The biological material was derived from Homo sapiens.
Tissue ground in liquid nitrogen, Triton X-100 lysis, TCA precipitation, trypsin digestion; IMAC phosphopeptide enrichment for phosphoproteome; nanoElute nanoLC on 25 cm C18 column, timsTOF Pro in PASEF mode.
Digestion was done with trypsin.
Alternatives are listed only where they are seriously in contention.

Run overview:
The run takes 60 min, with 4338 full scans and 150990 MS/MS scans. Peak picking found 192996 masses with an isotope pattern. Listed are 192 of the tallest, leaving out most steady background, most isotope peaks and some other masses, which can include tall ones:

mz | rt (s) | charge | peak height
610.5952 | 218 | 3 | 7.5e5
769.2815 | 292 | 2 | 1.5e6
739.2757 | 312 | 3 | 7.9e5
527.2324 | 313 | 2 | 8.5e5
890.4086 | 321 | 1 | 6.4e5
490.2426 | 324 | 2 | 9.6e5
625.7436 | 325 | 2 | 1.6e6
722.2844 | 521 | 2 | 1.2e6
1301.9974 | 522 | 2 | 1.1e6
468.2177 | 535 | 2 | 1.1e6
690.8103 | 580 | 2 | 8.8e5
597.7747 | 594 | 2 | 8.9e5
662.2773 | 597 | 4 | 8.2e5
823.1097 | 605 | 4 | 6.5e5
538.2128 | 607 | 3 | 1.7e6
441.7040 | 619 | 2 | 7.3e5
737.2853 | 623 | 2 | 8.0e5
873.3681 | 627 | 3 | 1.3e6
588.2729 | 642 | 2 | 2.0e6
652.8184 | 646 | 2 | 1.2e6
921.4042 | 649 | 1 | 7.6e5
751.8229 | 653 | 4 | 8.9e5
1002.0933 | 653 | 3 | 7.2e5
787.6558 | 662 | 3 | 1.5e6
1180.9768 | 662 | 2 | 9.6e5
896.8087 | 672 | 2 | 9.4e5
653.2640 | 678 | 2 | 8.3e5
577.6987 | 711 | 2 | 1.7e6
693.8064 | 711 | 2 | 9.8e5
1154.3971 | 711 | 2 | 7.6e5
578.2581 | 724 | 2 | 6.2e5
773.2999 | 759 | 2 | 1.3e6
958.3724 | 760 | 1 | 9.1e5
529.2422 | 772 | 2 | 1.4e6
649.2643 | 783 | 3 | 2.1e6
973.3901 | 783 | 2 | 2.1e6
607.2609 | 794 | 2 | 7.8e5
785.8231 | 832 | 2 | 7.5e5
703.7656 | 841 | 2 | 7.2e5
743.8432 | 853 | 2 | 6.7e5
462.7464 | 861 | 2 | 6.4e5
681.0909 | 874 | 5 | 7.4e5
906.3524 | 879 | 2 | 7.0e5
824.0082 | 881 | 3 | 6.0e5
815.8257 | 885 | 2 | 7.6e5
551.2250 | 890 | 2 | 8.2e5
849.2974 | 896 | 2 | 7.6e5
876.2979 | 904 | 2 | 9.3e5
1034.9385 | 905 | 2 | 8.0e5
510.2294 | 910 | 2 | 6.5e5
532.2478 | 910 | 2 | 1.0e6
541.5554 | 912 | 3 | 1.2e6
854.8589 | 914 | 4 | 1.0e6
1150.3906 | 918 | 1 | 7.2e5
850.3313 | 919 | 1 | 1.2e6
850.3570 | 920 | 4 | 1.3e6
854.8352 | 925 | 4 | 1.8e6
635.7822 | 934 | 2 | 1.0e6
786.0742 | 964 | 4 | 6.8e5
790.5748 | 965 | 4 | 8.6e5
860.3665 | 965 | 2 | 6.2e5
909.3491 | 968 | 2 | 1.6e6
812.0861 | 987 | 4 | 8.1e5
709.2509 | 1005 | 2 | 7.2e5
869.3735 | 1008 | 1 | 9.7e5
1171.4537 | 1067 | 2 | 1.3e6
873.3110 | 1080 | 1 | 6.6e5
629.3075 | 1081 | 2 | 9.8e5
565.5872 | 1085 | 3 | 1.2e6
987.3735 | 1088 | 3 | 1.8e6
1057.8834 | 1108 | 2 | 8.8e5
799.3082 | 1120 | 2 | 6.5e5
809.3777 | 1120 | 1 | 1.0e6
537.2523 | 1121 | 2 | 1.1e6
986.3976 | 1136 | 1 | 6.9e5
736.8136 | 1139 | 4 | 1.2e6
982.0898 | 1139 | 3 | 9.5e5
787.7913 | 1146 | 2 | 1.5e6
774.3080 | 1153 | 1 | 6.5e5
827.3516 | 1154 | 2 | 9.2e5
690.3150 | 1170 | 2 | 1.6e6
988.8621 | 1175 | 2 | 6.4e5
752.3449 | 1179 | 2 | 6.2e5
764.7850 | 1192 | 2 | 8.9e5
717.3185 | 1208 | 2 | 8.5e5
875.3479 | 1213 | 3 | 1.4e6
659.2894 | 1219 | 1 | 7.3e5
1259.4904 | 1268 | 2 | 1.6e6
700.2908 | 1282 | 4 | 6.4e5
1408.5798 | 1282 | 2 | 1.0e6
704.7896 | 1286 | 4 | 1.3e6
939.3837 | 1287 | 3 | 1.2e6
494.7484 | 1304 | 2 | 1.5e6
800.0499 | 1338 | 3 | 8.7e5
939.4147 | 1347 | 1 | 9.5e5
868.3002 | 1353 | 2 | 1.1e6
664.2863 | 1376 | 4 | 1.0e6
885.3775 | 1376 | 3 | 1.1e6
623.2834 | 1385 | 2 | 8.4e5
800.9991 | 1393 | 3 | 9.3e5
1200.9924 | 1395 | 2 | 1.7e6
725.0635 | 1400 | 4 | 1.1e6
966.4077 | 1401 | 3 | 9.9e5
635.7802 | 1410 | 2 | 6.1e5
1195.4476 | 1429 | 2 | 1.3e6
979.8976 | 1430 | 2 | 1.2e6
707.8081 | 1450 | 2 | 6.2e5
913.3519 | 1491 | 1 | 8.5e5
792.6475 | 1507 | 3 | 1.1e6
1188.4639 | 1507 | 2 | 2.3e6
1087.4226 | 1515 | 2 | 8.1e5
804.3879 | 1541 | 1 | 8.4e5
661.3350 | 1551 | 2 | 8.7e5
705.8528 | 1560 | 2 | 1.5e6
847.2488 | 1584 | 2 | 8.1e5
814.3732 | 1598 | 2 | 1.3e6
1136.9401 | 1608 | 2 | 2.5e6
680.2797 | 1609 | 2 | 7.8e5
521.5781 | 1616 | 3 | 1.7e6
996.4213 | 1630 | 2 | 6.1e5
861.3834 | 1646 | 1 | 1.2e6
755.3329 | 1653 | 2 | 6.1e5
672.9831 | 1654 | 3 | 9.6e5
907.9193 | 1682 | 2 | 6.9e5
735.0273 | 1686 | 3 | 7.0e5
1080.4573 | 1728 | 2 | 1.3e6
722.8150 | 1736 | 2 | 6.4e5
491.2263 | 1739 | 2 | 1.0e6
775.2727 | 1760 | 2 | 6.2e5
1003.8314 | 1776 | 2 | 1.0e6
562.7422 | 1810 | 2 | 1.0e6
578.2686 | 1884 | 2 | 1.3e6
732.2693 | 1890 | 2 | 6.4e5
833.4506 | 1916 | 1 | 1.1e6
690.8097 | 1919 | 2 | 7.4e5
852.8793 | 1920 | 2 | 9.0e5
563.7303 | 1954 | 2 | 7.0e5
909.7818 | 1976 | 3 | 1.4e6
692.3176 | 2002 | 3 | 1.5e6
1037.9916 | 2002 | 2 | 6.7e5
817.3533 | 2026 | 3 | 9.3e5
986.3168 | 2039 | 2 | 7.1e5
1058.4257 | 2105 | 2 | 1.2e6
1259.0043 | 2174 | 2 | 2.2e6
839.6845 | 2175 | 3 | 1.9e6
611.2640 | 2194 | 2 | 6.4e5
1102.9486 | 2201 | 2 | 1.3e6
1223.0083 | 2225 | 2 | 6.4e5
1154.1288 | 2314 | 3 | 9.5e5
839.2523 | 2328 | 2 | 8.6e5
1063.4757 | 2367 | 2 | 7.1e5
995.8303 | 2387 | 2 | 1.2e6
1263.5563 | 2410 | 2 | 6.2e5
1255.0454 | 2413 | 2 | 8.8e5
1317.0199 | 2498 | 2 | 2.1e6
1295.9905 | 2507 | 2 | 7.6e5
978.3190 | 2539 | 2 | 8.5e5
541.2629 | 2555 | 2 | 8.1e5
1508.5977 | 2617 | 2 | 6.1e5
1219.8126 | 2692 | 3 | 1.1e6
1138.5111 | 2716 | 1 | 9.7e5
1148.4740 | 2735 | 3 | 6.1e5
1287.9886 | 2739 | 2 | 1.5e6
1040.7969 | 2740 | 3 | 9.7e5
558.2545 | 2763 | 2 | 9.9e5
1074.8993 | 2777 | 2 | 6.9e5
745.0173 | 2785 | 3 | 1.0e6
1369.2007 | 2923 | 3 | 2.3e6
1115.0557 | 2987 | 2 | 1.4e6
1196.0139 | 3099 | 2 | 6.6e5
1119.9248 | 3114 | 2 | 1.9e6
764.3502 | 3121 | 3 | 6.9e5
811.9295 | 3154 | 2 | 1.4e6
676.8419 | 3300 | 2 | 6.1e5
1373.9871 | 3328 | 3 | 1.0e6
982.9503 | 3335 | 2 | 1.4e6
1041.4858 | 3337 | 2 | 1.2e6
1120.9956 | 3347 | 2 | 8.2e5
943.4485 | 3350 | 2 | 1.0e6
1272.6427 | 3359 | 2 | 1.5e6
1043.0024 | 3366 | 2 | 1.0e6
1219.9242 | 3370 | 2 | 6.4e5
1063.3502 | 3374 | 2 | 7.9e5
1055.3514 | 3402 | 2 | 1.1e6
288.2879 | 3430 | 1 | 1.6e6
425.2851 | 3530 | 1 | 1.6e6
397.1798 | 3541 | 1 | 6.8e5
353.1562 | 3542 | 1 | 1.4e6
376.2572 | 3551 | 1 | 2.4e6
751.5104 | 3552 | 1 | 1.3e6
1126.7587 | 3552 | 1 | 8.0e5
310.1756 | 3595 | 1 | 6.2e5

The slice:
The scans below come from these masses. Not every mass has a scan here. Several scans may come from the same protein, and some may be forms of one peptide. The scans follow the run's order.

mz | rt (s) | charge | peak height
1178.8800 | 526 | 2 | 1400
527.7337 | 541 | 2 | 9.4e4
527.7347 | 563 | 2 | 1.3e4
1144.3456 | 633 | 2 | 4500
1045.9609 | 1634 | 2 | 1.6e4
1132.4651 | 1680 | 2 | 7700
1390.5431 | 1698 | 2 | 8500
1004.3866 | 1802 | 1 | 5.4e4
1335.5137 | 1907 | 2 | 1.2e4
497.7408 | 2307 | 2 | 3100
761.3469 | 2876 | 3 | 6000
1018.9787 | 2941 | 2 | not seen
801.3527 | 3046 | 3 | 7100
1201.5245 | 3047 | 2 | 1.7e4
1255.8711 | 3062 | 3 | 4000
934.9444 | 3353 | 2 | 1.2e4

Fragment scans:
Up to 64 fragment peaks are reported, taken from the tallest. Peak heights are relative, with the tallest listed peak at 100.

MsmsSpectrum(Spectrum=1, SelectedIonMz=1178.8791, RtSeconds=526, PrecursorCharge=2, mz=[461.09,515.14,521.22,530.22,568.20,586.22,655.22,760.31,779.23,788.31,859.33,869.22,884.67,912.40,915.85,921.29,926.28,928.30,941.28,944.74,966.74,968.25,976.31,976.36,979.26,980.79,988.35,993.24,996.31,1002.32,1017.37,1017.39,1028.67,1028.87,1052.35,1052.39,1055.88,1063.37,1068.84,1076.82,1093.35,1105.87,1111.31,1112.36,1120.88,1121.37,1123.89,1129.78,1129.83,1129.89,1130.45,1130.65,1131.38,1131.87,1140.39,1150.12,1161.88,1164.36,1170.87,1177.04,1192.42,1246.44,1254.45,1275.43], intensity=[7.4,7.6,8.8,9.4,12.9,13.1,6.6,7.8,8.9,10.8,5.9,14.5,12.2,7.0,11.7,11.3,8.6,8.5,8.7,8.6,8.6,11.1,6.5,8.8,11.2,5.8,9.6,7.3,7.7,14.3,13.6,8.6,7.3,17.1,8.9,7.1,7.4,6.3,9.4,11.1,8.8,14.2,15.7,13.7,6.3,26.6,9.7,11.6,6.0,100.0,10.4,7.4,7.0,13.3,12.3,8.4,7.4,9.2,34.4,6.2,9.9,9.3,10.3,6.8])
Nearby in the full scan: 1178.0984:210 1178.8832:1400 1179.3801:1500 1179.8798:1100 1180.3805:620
Interpretation: REEDEENDNDNES(ph)DHDEAD (confidence 0.85)
Identified fragments: y5 = 586.22; y9 = 1111.31; b4 = 530.22; b6 = 788.31; b8 = 1017.37; b10 = 1246.44; b18^2 = 1112.36; y5-H2O = 568.20; y8-H2O = 979.26; b18-H3PO4^2 = 1063.37; a6 = 760.31; parent-H3PO4^2 = 1129.89

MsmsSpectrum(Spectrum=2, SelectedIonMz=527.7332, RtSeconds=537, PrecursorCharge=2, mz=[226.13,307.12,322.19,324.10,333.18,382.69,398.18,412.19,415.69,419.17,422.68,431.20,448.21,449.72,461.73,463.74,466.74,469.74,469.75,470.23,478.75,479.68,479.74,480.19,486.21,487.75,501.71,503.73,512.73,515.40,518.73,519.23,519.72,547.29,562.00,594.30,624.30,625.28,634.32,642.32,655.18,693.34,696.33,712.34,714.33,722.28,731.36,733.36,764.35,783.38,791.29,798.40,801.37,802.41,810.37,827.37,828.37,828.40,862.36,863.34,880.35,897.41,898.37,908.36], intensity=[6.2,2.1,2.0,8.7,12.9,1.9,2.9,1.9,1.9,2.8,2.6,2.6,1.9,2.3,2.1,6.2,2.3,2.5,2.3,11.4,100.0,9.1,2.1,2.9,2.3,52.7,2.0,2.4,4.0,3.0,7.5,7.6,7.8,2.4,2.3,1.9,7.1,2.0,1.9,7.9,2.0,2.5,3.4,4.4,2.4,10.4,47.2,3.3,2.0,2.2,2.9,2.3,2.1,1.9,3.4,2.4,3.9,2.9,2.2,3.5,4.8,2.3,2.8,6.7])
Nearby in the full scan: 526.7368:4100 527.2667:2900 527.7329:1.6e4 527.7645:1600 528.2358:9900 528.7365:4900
Interpretation: RS(ph)PSVDSAR (confidence 0.99)
Identified fragments: y3 = 333.18; y4 = 448.21; y5 = 547.29; y6 = 634.32; y7 = 731.36; y8 = 898.37; b2 = 324.10; b6 = 722.28; b8 = 880.35; y7-NH3 = 714.33; b2-H3PO4 = 226.13; b6-H3PO4 = 624.30; b7-H2O = 791.29; b8-H2O = 862.36; b8-NH3 = 863.34; parent-H3PO4^2 = 478.75; parent-H2O^2 = 518.73; parent-NH3^2 = 519.23

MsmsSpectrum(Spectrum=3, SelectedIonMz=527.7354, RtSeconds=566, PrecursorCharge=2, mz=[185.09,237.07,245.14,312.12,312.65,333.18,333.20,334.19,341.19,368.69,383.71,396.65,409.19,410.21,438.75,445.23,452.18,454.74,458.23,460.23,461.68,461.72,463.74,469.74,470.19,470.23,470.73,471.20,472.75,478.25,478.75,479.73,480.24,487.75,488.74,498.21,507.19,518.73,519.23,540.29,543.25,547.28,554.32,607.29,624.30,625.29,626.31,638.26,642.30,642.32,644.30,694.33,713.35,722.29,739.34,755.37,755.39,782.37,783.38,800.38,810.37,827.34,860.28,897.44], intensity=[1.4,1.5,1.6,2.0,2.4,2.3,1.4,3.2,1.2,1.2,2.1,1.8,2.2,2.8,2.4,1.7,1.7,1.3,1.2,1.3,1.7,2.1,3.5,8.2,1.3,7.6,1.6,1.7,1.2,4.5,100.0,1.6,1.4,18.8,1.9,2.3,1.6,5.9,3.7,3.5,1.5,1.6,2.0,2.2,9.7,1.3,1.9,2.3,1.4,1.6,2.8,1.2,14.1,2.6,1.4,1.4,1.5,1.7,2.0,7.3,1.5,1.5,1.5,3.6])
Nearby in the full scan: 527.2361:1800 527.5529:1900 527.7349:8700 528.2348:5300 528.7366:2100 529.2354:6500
Same precursor as scan 2 and at about the same time. A modification may sit on another residue here, which would move the fragments between the two sites. The peaks in common include that scan's b6, y3 and y5.
Interpretation: RSPS(ph)VDSAR (confidence 0.80) / RS(ph)PSVDSAR (confidence 0.15)
These differ only in where the modification sits.
Identified fragments (best match): y3 = 333.18; y5 = 547.28; b3 = 341.19; b6 = 722.29; y7-H3PO4 = 713.35; y8-H3PO4 = 800.38; b4-H3PO4 = 410.21; b6-H3PO4 = 624.30; b7-NH3^2 = 396.65; b8-H3PO4 = 782.37; parent-H3PO4^2 = 478.75; parent-H2O^2 = 518.73; parent-NH3^2 = 519.23

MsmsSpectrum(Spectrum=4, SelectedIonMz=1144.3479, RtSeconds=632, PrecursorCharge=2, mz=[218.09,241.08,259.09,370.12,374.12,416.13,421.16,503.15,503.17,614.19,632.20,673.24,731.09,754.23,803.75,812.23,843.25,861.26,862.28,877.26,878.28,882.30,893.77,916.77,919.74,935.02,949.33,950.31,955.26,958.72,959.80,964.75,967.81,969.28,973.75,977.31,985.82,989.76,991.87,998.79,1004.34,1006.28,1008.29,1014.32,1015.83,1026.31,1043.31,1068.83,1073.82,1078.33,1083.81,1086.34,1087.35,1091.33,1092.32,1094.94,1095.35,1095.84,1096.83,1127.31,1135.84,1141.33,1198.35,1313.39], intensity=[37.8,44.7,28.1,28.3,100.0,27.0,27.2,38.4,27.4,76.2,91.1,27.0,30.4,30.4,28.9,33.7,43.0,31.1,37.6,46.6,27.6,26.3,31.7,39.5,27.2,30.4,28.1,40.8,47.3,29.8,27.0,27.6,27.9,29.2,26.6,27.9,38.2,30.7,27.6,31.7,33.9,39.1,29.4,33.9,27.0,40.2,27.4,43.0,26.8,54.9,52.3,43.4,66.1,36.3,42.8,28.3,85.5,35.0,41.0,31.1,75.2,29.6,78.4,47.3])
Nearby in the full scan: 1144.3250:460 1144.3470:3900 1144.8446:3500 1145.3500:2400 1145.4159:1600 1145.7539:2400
Interpretation: EEDEENDNDNES(ph)DHDEADS (confidence 0.99)
Identified fragments: y4 = 421.16; y6 = 673.24; y8 = 955.26; y10 = 1198.35; y11 = 1313.39; b2 = 259.09; b3 = 374.12; b4 = 503.17; b5 = 632.20; b7 = 861.26; b16^2 = 998.79; b2-H2O = 241.08; b5-H2O = 614.19; b7-H2O = 843.25; parent-H3PO4^2 = 1095.35; parent-NH3^2 = 1135.84

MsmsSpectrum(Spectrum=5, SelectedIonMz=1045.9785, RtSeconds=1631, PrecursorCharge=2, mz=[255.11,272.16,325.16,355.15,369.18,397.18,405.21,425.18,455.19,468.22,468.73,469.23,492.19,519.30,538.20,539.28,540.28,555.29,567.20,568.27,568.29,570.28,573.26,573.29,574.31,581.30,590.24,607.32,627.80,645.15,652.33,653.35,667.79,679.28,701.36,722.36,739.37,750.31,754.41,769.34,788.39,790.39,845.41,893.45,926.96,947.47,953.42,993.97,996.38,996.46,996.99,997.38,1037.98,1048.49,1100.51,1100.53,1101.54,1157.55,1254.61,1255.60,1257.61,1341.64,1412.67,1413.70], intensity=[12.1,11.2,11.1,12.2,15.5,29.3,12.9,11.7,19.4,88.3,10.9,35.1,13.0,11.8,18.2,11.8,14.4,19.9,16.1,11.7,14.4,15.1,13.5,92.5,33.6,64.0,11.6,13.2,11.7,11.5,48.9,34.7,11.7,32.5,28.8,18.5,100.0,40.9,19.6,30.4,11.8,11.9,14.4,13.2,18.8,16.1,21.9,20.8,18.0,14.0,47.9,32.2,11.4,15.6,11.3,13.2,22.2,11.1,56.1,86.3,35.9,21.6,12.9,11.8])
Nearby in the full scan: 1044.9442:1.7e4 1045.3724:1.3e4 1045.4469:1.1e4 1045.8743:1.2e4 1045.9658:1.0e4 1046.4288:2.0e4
Interpretation: AAS(ph)GGAALASPGPGTGSGAPAGSGGK (confidence 0.90)
Identified fragments: y5 = 405.21; y7 = 573.29; y9 = 701.36; y10 = 788.39; y11 = 845.41; y14 = 1100.53; y15 = 1157.55; y16 = 1254.61; y16^2 = 627.80; y17 = 1341.64; y18 = 1412.67; b8 = 679.28; b9 = 750.31; y7-H2O = 555.29; y15-H2O^2 = 570.28; y20-NH3^2 = 790.39; b6-H3PO4 = 397.18; b7-H3PO4 = 468.22; b8-H3PO4 = 581.30; b9-H3PO4 = 652.33; b10-H3PO4 = 739.37; b12-H3PO4 = 893.45; parent-H3PO4^2 = 996.99; y16 iso1 = 1255.60

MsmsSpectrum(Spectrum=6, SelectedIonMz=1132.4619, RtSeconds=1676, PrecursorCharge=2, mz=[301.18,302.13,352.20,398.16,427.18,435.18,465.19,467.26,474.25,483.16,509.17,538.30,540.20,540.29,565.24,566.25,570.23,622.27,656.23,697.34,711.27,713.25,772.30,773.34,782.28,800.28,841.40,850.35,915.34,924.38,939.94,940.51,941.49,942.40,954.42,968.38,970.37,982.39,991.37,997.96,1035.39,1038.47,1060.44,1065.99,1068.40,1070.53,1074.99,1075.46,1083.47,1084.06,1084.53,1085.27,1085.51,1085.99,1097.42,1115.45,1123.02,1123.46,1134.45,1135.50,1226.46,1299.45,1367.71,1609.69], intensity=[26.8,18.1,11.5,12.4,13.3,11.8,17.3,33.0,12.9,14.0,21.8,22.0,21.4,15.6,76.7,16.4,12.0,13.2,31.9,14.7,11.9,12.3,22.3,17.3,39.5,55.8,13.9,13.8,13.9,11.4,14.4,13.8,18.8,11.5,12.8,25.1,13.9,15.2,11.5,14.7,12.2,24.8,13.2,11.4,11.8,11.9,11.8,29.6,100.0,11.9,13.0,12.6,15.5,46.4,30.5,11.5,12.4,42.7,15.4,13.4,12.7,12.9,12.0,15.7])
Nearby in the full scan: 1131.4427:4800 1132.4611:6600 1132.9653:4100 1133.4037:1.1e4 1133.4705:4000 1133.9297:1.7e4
Interpretation: (ac)-MDHTEGSPAEEPPAHAPS(ph)PGK (confidence 0.99)
Identified fragments: y3 = 301.18; y5 = 565.24; y7 = 773.34; y10 = 1038.47; b5 = 656.23; b6 = 713.25; b7 = 800.28; b9 = 968.38; b10 = 1097.42; b11 = 1226.46; b16^2 = 850.35; b18^2 = 982.39; y5-H3PO4 = 467.26; y6-H3PO4 = 538.30; y9-NH3 = 924.38; y10-H3PO4 = 940.51; b4-H2O = 509.17; b7-H2O = 782.28; b10-H2O^2 = 540.20; parent-H3PO4^2 = 1083.47; parent-H2O^2 = 1123.46; internal PAEE = 427.18

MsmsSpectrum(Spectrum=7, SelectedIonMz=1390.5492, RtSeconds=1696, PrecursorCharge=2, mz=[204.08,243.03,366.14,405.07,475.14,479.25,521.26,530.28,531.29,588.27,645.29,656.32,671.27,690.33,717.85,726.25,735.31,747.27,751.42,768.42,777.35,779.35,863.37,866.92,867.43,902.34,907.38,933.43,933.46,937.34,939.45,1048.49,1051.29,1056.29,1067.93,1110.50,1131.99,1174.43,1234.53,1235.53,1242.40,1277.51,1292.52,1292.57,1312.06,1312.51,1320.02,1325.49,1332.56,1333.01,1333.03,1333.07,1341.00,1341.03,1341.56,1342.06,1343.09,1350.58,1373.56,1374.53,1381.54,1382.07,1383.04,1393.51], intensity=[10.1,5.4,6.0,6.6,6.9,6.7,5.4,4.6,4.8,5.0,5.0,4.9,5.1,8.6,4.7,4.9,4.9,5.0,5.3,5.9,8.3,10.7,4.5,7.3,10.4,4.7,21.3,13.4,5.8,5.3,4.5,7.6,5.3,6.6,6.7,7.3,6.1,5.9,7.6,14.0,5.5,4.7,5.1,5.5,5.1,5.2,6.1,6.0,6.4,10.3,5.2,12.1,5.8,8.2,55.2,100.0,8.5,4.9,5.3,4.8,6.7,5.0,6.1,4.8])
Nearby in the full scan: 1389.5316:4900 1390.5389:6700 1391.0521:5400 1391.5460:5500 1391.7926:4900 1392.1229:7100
Interpretation: KLSSNC(cam)SGVEGDVT(ph)DEDEGAEMSQR (confidence 0.90)
Identified fragments: y4 = 521.26; y8 = 907.38; b5 = 530.28; b6 = 690.33; b7 = 777.35; b9 = 933.46; b12 = 1234.53; b17^2 = 937.34; y21-NH3^2 = 1174.43; y24-H3PO4^2 = 1277.51; parent-H3PO4^2 = 1341.56; parent-H2O^2 = 1381.54; parent-NH3^2 = 1382.07; parent-H3PO4^2 iso1 = 1342.06

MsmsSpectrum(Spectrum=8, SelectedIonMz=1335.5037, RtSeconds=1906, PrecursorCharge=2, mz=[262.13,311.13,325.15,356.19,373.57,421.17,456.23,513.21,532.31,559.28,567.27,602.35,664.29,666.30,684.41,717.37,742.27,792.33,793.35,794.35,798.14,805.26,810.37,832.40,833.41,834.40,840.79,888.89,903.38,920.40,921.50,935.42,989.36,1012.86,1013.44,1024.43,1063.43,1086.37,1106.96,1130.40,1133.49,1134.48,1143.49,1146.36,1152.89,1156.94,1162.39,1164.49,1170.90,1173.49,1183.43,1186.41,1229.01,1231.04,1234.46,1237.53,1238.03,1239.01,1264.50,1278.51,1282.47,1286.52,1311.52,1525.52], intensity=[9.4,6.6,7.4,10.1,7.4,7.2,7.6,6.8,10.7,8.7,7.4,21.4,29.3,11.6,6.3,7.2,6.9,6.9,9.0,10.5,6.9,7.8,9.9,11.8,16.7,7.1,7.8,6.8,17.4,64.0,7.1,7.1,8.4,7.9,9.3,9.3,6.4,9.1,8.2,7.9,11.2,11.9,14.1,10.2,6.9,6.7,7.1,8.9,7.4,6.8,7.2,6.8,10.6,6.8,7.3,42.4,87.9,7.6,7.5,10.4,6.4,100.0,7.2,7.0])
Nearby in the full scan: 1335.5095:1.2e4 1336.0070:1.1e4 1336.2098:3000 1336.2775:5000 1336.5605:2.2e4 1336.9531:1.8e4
Interpretation: LSSNC(cam)S(ph)GVEGDVTDEDEGAEM(ox)SQR with an M+2 precursor (confidence 0.15) / LSS(ph)NC(cam)SGVEGDVTDEDEGAEM(ox)SQR with an M+2 precursor (confidence 0.10) / LS(ph)SNC(cam)SGVEGDVTDEDEGAEM(ox)SQR with an M+2 precursor (confidence 0.10) / LSSNC(cam)SGVEGDVT(ph)DEDEGAEM(ox)SQR with an M+2 precursor (confidence 0.05)
These differ only in where the modification sits.
Identified fragments (best match): y5 = 666.30; y7 = 794.35; y11 = 1282.47; y22^2 = 1234.46; b11 = 1186.41

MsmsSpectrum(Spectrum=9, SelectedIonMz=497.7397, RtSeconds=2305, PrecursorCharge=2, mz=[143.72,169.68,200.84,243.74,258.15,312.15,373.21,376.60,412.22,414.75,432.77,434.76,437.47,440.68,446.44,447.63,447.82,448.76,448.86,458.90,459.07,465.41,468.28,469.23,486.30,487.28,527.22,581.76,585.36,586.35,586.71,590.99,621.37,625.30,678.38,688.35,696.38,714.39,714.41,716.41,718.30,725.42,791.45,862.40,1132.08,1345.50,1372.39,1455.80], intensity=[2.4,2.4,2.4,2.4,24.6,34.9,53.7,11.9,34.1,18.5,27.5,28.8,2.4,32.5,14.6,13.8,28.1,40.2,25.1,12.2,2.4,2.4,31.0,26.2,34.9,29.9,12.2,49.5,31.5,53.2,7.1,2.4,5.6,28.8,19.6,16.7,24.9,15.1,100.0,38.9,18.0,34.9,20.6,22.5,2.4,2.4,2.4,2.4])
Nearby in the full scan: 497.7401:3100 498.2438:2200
Interpretation: S(ph)LEVIPEK (confidence 0.90)
Identified fragments: y3 = 373.21; y4 = 486.30; y5 = 585.36; y6 = 714.41; y4-H2O = 468.28; y6-H2O = 696.38; b3-H3PO4 = 312.15; b6-H3PO4 = 621.37; parent-H3PO4^2 = 448.76

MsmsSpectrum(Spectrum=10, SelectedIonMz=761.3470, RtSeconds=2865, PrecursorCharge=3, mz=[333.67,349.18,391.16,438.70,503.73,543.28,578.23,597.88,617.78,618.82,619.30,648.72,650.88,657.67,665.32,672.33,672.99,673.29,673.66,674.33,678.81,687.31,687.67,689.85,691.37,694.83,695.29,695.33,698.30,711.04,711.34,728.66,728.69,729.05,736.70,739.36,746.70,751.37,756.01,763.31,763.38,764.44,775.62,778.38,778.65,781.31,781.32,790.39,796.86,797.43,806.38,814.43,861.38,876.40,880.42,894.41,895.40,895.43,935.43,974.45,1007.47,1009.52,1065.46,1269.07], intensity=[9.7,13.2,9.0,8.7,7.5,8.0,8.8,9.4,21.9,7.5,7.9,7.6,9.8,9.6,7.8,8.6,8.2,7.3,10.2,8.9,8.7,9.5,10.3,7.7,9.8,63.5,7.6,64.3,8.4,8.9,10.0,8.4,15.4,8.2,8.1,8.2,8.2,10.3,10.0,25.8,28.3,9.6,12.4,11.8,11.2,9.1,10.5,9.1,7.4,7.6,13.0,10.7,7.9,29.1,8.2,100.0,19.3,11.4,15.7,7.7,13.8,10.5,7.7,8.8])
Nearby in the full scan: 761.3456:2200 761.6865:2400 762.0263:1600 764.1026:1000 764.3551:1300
Interpretation: RS(ph)QELSLPQDLEDTQLSDK (confidence 0.85)
Identified fragments: y3 = 349.18; y6 = 691.37; y7 = 806.38; y8 = 935.43; y12^2 = 694.83; y13^2 = 751.37; b6 = 781.32; b6^2 = 391.16; b7 = 894.41; b10^2 = 617.78; b11^2 = 674.33; b6-H2O = 763.31; b7-H2O = 876.40; b7-H2O^2 = 438.70; b8-NH3 = 974.45; b11-H2O^2 = 665.32; b12-H3PO4^2 = 689.85; parent-H3PO4^3 = 728.69; internal PQDLED = 698.30; y12^2 iso1 = 695.33

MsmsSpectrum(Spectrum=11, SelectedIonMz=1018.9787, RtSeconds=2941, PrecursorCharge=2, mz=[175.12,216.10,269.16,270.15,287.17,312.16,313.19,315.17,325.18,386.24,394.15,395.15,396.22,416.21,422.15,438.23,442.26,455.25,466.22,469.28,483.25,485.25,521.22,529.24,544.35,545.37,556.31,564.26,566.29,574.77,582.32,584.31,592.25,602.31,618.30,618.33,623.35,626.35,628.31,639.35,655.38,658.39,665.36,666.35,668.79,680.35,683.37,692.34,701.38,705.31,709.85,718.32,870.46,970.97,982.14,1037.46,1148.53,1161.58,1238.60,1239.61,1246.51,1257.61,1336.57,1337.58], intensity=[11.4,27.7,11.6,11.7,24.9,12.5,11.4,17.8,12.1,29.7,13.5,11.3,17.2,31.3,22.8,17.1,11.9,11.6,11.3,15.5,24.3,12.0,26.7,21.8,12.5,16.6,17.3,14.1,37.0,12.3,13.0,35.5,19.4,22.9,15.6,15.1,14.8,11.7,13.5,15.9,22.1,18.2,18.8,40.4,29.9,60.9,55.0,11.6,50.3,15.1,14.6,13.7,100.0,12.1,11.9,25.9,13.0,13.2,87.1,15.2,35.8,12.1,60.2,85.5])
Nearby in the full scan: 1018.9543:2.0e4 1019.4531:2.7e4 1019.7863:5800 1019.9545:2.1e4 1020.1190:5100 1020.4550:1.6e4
Interpretation: GTGVVTSVPSDS(ph)PDDIAALR (confidence 0.90)
Identified fragments: y6 = 658.39; y8 = 870.46; y9 = 1037.46; y12 = 1336.57; y12^2 = 668.79; y13^2 = 718.32; b3 = 216.10; b4 = 315.17; b7 = 602.31; b8 = 701.38; y12-H3PO4 = 1238.60; b5-H2O = 396.22; b7-H2O = 584.31; b8-H2O = 683.37; y12 iso1 = 1337.58

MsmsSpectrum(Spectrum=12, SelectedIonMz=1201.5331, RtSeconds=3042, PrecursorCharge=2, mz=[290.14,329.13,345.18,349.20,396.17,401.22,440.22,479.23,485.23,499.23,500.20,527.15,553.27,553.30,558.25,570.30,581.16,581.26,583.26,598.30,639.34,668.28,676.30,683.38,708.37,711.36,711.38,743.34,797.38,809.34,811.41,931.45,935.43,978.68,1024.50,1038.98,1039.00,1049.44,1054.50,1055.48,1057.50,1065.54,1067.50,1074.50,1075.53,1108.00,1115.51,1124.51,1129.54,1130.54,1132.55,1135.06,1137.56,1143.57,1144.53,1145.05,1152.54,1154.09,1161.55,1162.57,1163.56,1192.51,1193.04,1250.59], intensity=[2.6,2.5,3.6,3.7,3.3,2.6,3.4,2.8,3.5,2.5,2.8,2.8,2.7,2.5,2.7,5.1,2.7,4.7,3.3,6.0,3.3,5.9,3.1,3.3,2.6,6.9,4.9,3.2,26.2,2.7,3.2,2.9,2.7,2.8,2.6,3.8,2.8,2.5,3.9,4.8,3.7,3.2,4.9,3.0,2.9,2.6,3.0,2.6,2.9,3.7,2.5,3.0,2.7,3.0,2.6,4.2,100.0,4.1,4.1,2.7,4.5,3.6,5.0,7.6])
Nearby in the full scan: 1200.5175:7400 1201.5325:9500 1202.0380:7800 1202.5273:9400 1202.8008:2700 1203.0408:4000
Interpretation: TGS(ph)RDVIPMDALGPDGYSTVDR (confidence 0.50) / T(ph)GSRDVIPMDALGPDGYSTVDR (confidence 0.40)
These differ only in where the modification sits.
Identified fragments (best match): y2 = 290.14; y7 = 797.38; y12 = 1250.59; y19^2 = 1039.00; y10-NH3 = 1049.44; y11-H2O = 1161.55; b5-H3PO4 = 499.23; b6-H3PO4 = 598.30; b7-H3PO4 = 711.38; b10-H3PO4 = 1054.50; parent-H3PO4^2 = 1152.54; parent-H2O^2 = 1192.51; parent-NH3^2 = 1193.04

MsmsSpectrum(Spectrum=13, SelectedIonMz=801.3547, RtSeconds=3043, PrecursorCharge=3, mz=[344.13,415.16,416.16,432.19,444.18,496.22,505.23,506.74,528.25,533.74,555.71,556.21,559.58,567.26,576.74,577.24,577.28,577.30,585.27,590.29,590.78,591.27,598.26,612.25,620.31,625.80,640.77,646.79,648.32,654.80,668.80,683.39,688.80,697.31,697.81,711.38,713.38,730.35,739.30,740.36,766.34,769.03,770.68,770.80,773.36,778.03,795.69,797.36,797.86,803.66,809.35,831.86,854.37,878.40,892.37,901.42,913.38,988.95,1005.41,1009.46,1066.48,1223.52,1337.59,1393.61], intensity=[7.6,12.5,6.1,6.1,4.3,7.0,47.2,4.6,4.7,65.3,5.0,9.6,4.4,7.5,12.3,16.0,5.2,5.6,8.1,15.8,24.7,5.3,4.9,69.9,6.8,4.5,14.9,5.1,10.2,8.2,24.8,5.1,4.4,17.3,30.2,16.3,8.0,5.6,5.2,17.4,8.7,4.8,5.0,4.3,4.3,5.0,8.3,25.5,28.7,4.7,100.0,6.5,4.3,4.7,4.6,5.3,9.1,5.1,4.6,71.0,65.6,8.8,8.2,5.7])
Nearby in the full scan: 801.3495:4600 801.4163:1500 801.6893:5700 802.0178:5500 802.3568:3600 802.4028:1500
Interpretation: TGS(ph)RDVIPMDALGPDGYSTVDR (confidence 0.50) / T(ph)GSRDVIPMDALGPDGYSTVDR (confidence 0.35)
These differ only in where the modification sits.
Identified fragments (best match): y5 = 577.30; y6 = 740.36; y7 = 797.36; y9 = 1009.46; y9^2 = 505.23; y10 = 1066.48; y10^2 = 533.74; y11^2 = 590.29; y12^2 = 625.80; b7 = 809.35; b10^2 = 576.74; b11 = 1223.52; b11^2 = 612.25; b12^2 = 668.80; b13 = 1393.61; b13^2 = 697.31; b16^2 = 831.86; b17^2 = 913.38; y9-H2O^2 = 496.22; b7-H3PO4 = 711.38; b13-H3PO4^2 = 648.32; b13-NH3^2 = 688.80; parent-NH3^3 = 795.69; internal PMDA = 415.16; internal PMDAL = 528.25; internal PMDALG = 585.27; b10^2 iso1 = 577.24

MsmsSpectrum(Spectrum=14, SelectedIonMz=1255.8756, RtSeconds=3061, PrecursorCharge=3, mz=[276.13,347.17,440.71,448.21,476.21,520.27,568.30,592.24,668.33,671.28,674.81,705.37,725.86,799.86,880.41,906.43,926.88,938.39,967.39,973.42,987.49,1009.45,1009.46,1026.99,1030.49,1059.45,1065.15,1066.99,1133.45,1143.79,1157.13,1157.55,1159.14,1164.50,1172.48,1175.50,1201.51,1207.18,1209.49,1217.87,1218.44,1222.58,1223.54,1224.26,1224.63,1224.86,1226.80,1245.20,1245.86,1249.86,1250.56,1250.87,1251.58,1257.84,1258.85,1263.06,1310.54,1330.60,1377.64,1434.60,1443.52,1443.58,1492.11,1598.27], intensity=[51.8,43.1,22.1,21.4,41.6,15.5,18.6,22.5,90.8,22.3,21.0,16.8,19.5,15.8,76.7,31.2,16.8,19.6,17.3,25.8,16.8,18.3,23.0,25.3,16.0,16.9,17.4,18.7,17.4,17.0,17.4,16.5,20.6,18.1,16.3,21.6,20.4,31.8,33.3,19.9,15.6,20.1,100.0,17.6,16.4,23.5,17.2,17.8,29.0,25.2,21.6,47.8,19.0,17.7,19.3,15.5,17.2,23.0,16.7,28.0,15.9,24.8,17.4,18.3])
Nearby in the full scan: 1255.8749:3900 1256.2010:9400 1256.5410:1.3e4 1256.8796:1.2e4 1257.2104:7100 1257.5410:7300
Interpretation: FQAEPYGLEDDTRS(ph)LAADDEGGPELEPDYGTATR (confidence 0.50) / FQAEPYGLEDDT(ph)RSLAADDEGGPELEPDYGTATR (confidence 0.30) / FQAEPY(ph)GLEDDTRSLAADDEGGPELEPDYGTATR (confidence 0.05)
These differ only in where the modification sits.
Identified fragments (best match): y6 = 668.33; y8 = 880.41; y8^2 = 440.71; y9 = 1009.46; y11 = 1251.58; y12^2 = 674.81; b2 = 276.13; b3 = 347.17; b4 = 476.21; b8 = 906.43; b22^2 = 1209.49; b26^2 = 1443.58; b27^2 = 1492.11; y18-NH3^2 = 938.39; y19-H2O^2 = 973.42; b21-NH3^2 = 1172.48; b26-H2O^2 = 1434.60; parent-H2O^3 = 1249.86

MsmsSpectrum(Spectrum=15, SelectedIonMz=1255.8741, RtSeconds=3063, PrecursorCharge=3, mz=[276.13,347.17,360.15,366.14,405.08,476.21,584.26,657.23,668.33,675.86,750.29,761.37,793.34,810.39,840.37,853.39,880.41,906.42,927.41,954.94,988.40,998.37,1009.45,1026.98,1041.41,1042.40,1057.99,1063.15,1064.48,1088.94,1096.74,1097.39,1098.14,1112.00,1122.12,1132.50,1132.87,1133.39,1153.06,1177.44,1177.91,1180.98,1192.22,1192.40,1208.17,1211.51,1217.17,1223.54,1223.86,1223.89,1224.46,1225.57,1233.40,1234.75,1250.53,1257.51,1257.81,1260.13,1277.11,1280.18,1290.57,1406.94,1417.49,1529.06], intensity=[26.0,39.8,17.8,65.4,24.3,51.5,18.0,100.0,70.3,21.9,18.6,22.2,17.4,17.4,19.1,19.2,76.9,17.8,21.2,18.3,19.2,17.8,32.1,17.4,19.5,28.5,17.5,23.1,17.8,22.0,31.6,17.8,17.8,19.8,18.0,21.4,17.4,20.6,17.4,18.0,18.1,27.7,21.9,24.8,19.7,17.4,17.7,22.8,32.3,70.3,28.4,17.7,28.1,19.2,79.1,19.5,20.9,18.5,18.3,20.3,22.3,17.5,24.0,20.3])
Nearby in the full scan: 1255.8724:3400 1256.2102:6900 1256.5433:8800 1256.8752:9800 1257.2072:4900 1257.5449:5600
Interpretation: FQAEPYGLEDDTRS(ph)LAADDEGGPELEPDYGTATR (confidence 0.30) / FQAEPYGLEDDT(ph)RSLAADDEGGPELEPDYGTATR (confidence 0.15) / FQAEPY(ph)GLEDDTRSLAADDEGGPELEPDYGTATR (confidence 0.10)
These differ only in where the modification sits.
Identified fragments (best match): y6 = 668.33; y8 = 880.41; y9 = 1009.45; b2 = 276.13; b3 = 347.17; b4 = 476.21; b7 = 793.34; b8 = 906.42; b21^2 = 1180.98; b10-H2O = 1132.50

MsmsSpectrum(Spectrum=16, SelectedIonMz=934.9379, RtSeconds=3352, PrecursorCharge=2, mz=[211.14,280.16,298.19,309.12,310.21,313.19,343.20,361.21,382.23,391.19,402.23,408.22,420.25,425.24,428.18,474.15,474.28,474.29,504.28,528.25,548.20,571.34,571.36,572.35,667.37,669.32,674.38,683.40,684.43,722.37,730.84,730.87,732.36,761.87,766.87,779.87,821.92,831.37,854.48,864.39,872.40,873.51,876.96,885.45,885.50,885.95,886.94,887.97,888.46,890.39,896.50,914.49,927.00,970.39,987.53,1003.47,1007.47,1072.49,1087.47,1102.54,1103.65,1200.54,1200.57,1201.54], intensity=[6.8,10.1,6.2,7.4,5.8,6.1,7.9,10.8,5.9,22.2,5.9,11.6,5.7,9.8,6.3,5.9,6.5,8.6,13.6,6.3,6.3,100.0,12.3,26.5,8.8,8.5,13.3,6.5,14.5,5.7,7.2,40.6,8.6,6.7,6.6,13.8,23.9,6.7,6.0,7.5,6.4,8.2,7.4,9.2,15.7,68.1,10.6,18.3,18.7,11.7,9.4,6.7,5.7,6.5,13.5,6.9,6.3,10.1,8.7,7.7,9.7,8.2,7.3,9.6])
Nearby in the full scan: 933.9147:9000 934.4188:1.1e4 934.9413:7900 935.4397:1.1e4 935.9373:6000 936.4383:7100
Interpretation: GALS(ph)PGGFDDSTLPLVDK (confidence 0.99)
Identified fragments: y3 = 361.21; y4 = 474.29; y5 = 571.34; y6 = 684.43; y9 = 987.53; y10 = 1102.54; y14^2 = 730.87; y3-H2O = 343.20; y16-H3PO4^2 = 821.92; b5-H3PO4 = 408.22; b12-H3PO4 = 1087.47; b13-H3PO4 = 1200.57; parent-H3PO4^2 = 885.95; internal LP = 211.14; internal PLV = 310.21; internal PLVD = 425.24

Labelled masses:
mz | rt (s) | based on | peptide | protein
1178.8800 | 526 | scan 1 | REEDEENDNDNES(ph)DHDEAD | CHRAC1
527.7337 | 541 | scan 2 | RS(ph)PSVDSAR | ARVCF
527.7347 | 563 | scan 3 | RSPS(ph)VDSAR (site uncertain) | ARVCF
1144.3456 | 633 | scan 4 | EEDEENDNDNES(ph)DHDEADS | CHRAC1
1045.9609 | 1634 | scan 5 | AAS(ph)GGAALASPGPGTGSGAPAGSGGK | RASIP1
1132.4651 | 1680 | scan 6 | (ac)-MDHTEGSPAEEPPAHAPS(ph)PGK | RBPJ
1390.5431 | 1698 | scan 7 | KLSSNC(cam)SGVEGDVT(ph)DEDEGAEMSQR | PLCL2
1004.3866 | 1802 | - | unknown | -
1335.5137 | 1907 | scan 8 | LSSNC(cam)S(ph)GVEGDVTDEDEGAEM(ox)SQR with an M+2 precursor (only a guess) | PLCL2, if the peptide is right
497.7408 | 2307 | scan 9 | S(ph)LEVIPEK | PLCL2
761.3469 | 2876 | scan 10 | RS(ph)QELSLPQDLEDTQLSDK | CARD9
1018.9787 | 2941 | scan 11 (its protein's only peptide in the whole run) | GTGVVTSVPSDS(ph)PDDIAALR | LARS1 (rests on one peptide)
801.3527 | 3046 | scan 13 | TGS(ph)RDVIPMDALGPDGYSTVDR (site uncertain) | ARVCF
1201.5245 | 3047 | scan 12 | TGS(ph)RDVIPMDALGPDGYSTVDR (site uncertain) | ARVCF
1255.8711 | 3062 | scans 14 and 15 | FQAEPYGLEDDTRS(ph)LAADDEGGPELEPDYGTATR (site uncertain) | ARVCF
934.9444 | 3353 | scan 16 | GALS(ph)PGGFDDSTLPLVDK | ARVCF

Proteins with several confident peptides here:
- Scans 1 and 4: 2 peptides of Chromatin accessibility complex protein 1 (CHRAC1, Q9NRG0). These scans cover residues 112-131 of its 131 residues.
- Scans 2, 3, 12, 13, 14 and 16: 4 peptides of Splicing regulator ARVCF (ARVCF, O00192). These scans cover residues 254-287, 342-350, 861-878 and 885-906 of its 962 residues. Scan 15 may belong here too.
- Scans 7 and 9: 2 peptides of Inactive phospholipase C-like protein 2 (PLCL2, Q9UPR0). These scans cover residues 571-595 and 1113-1120 of its 1127 residues. Scan 8 may belong here too.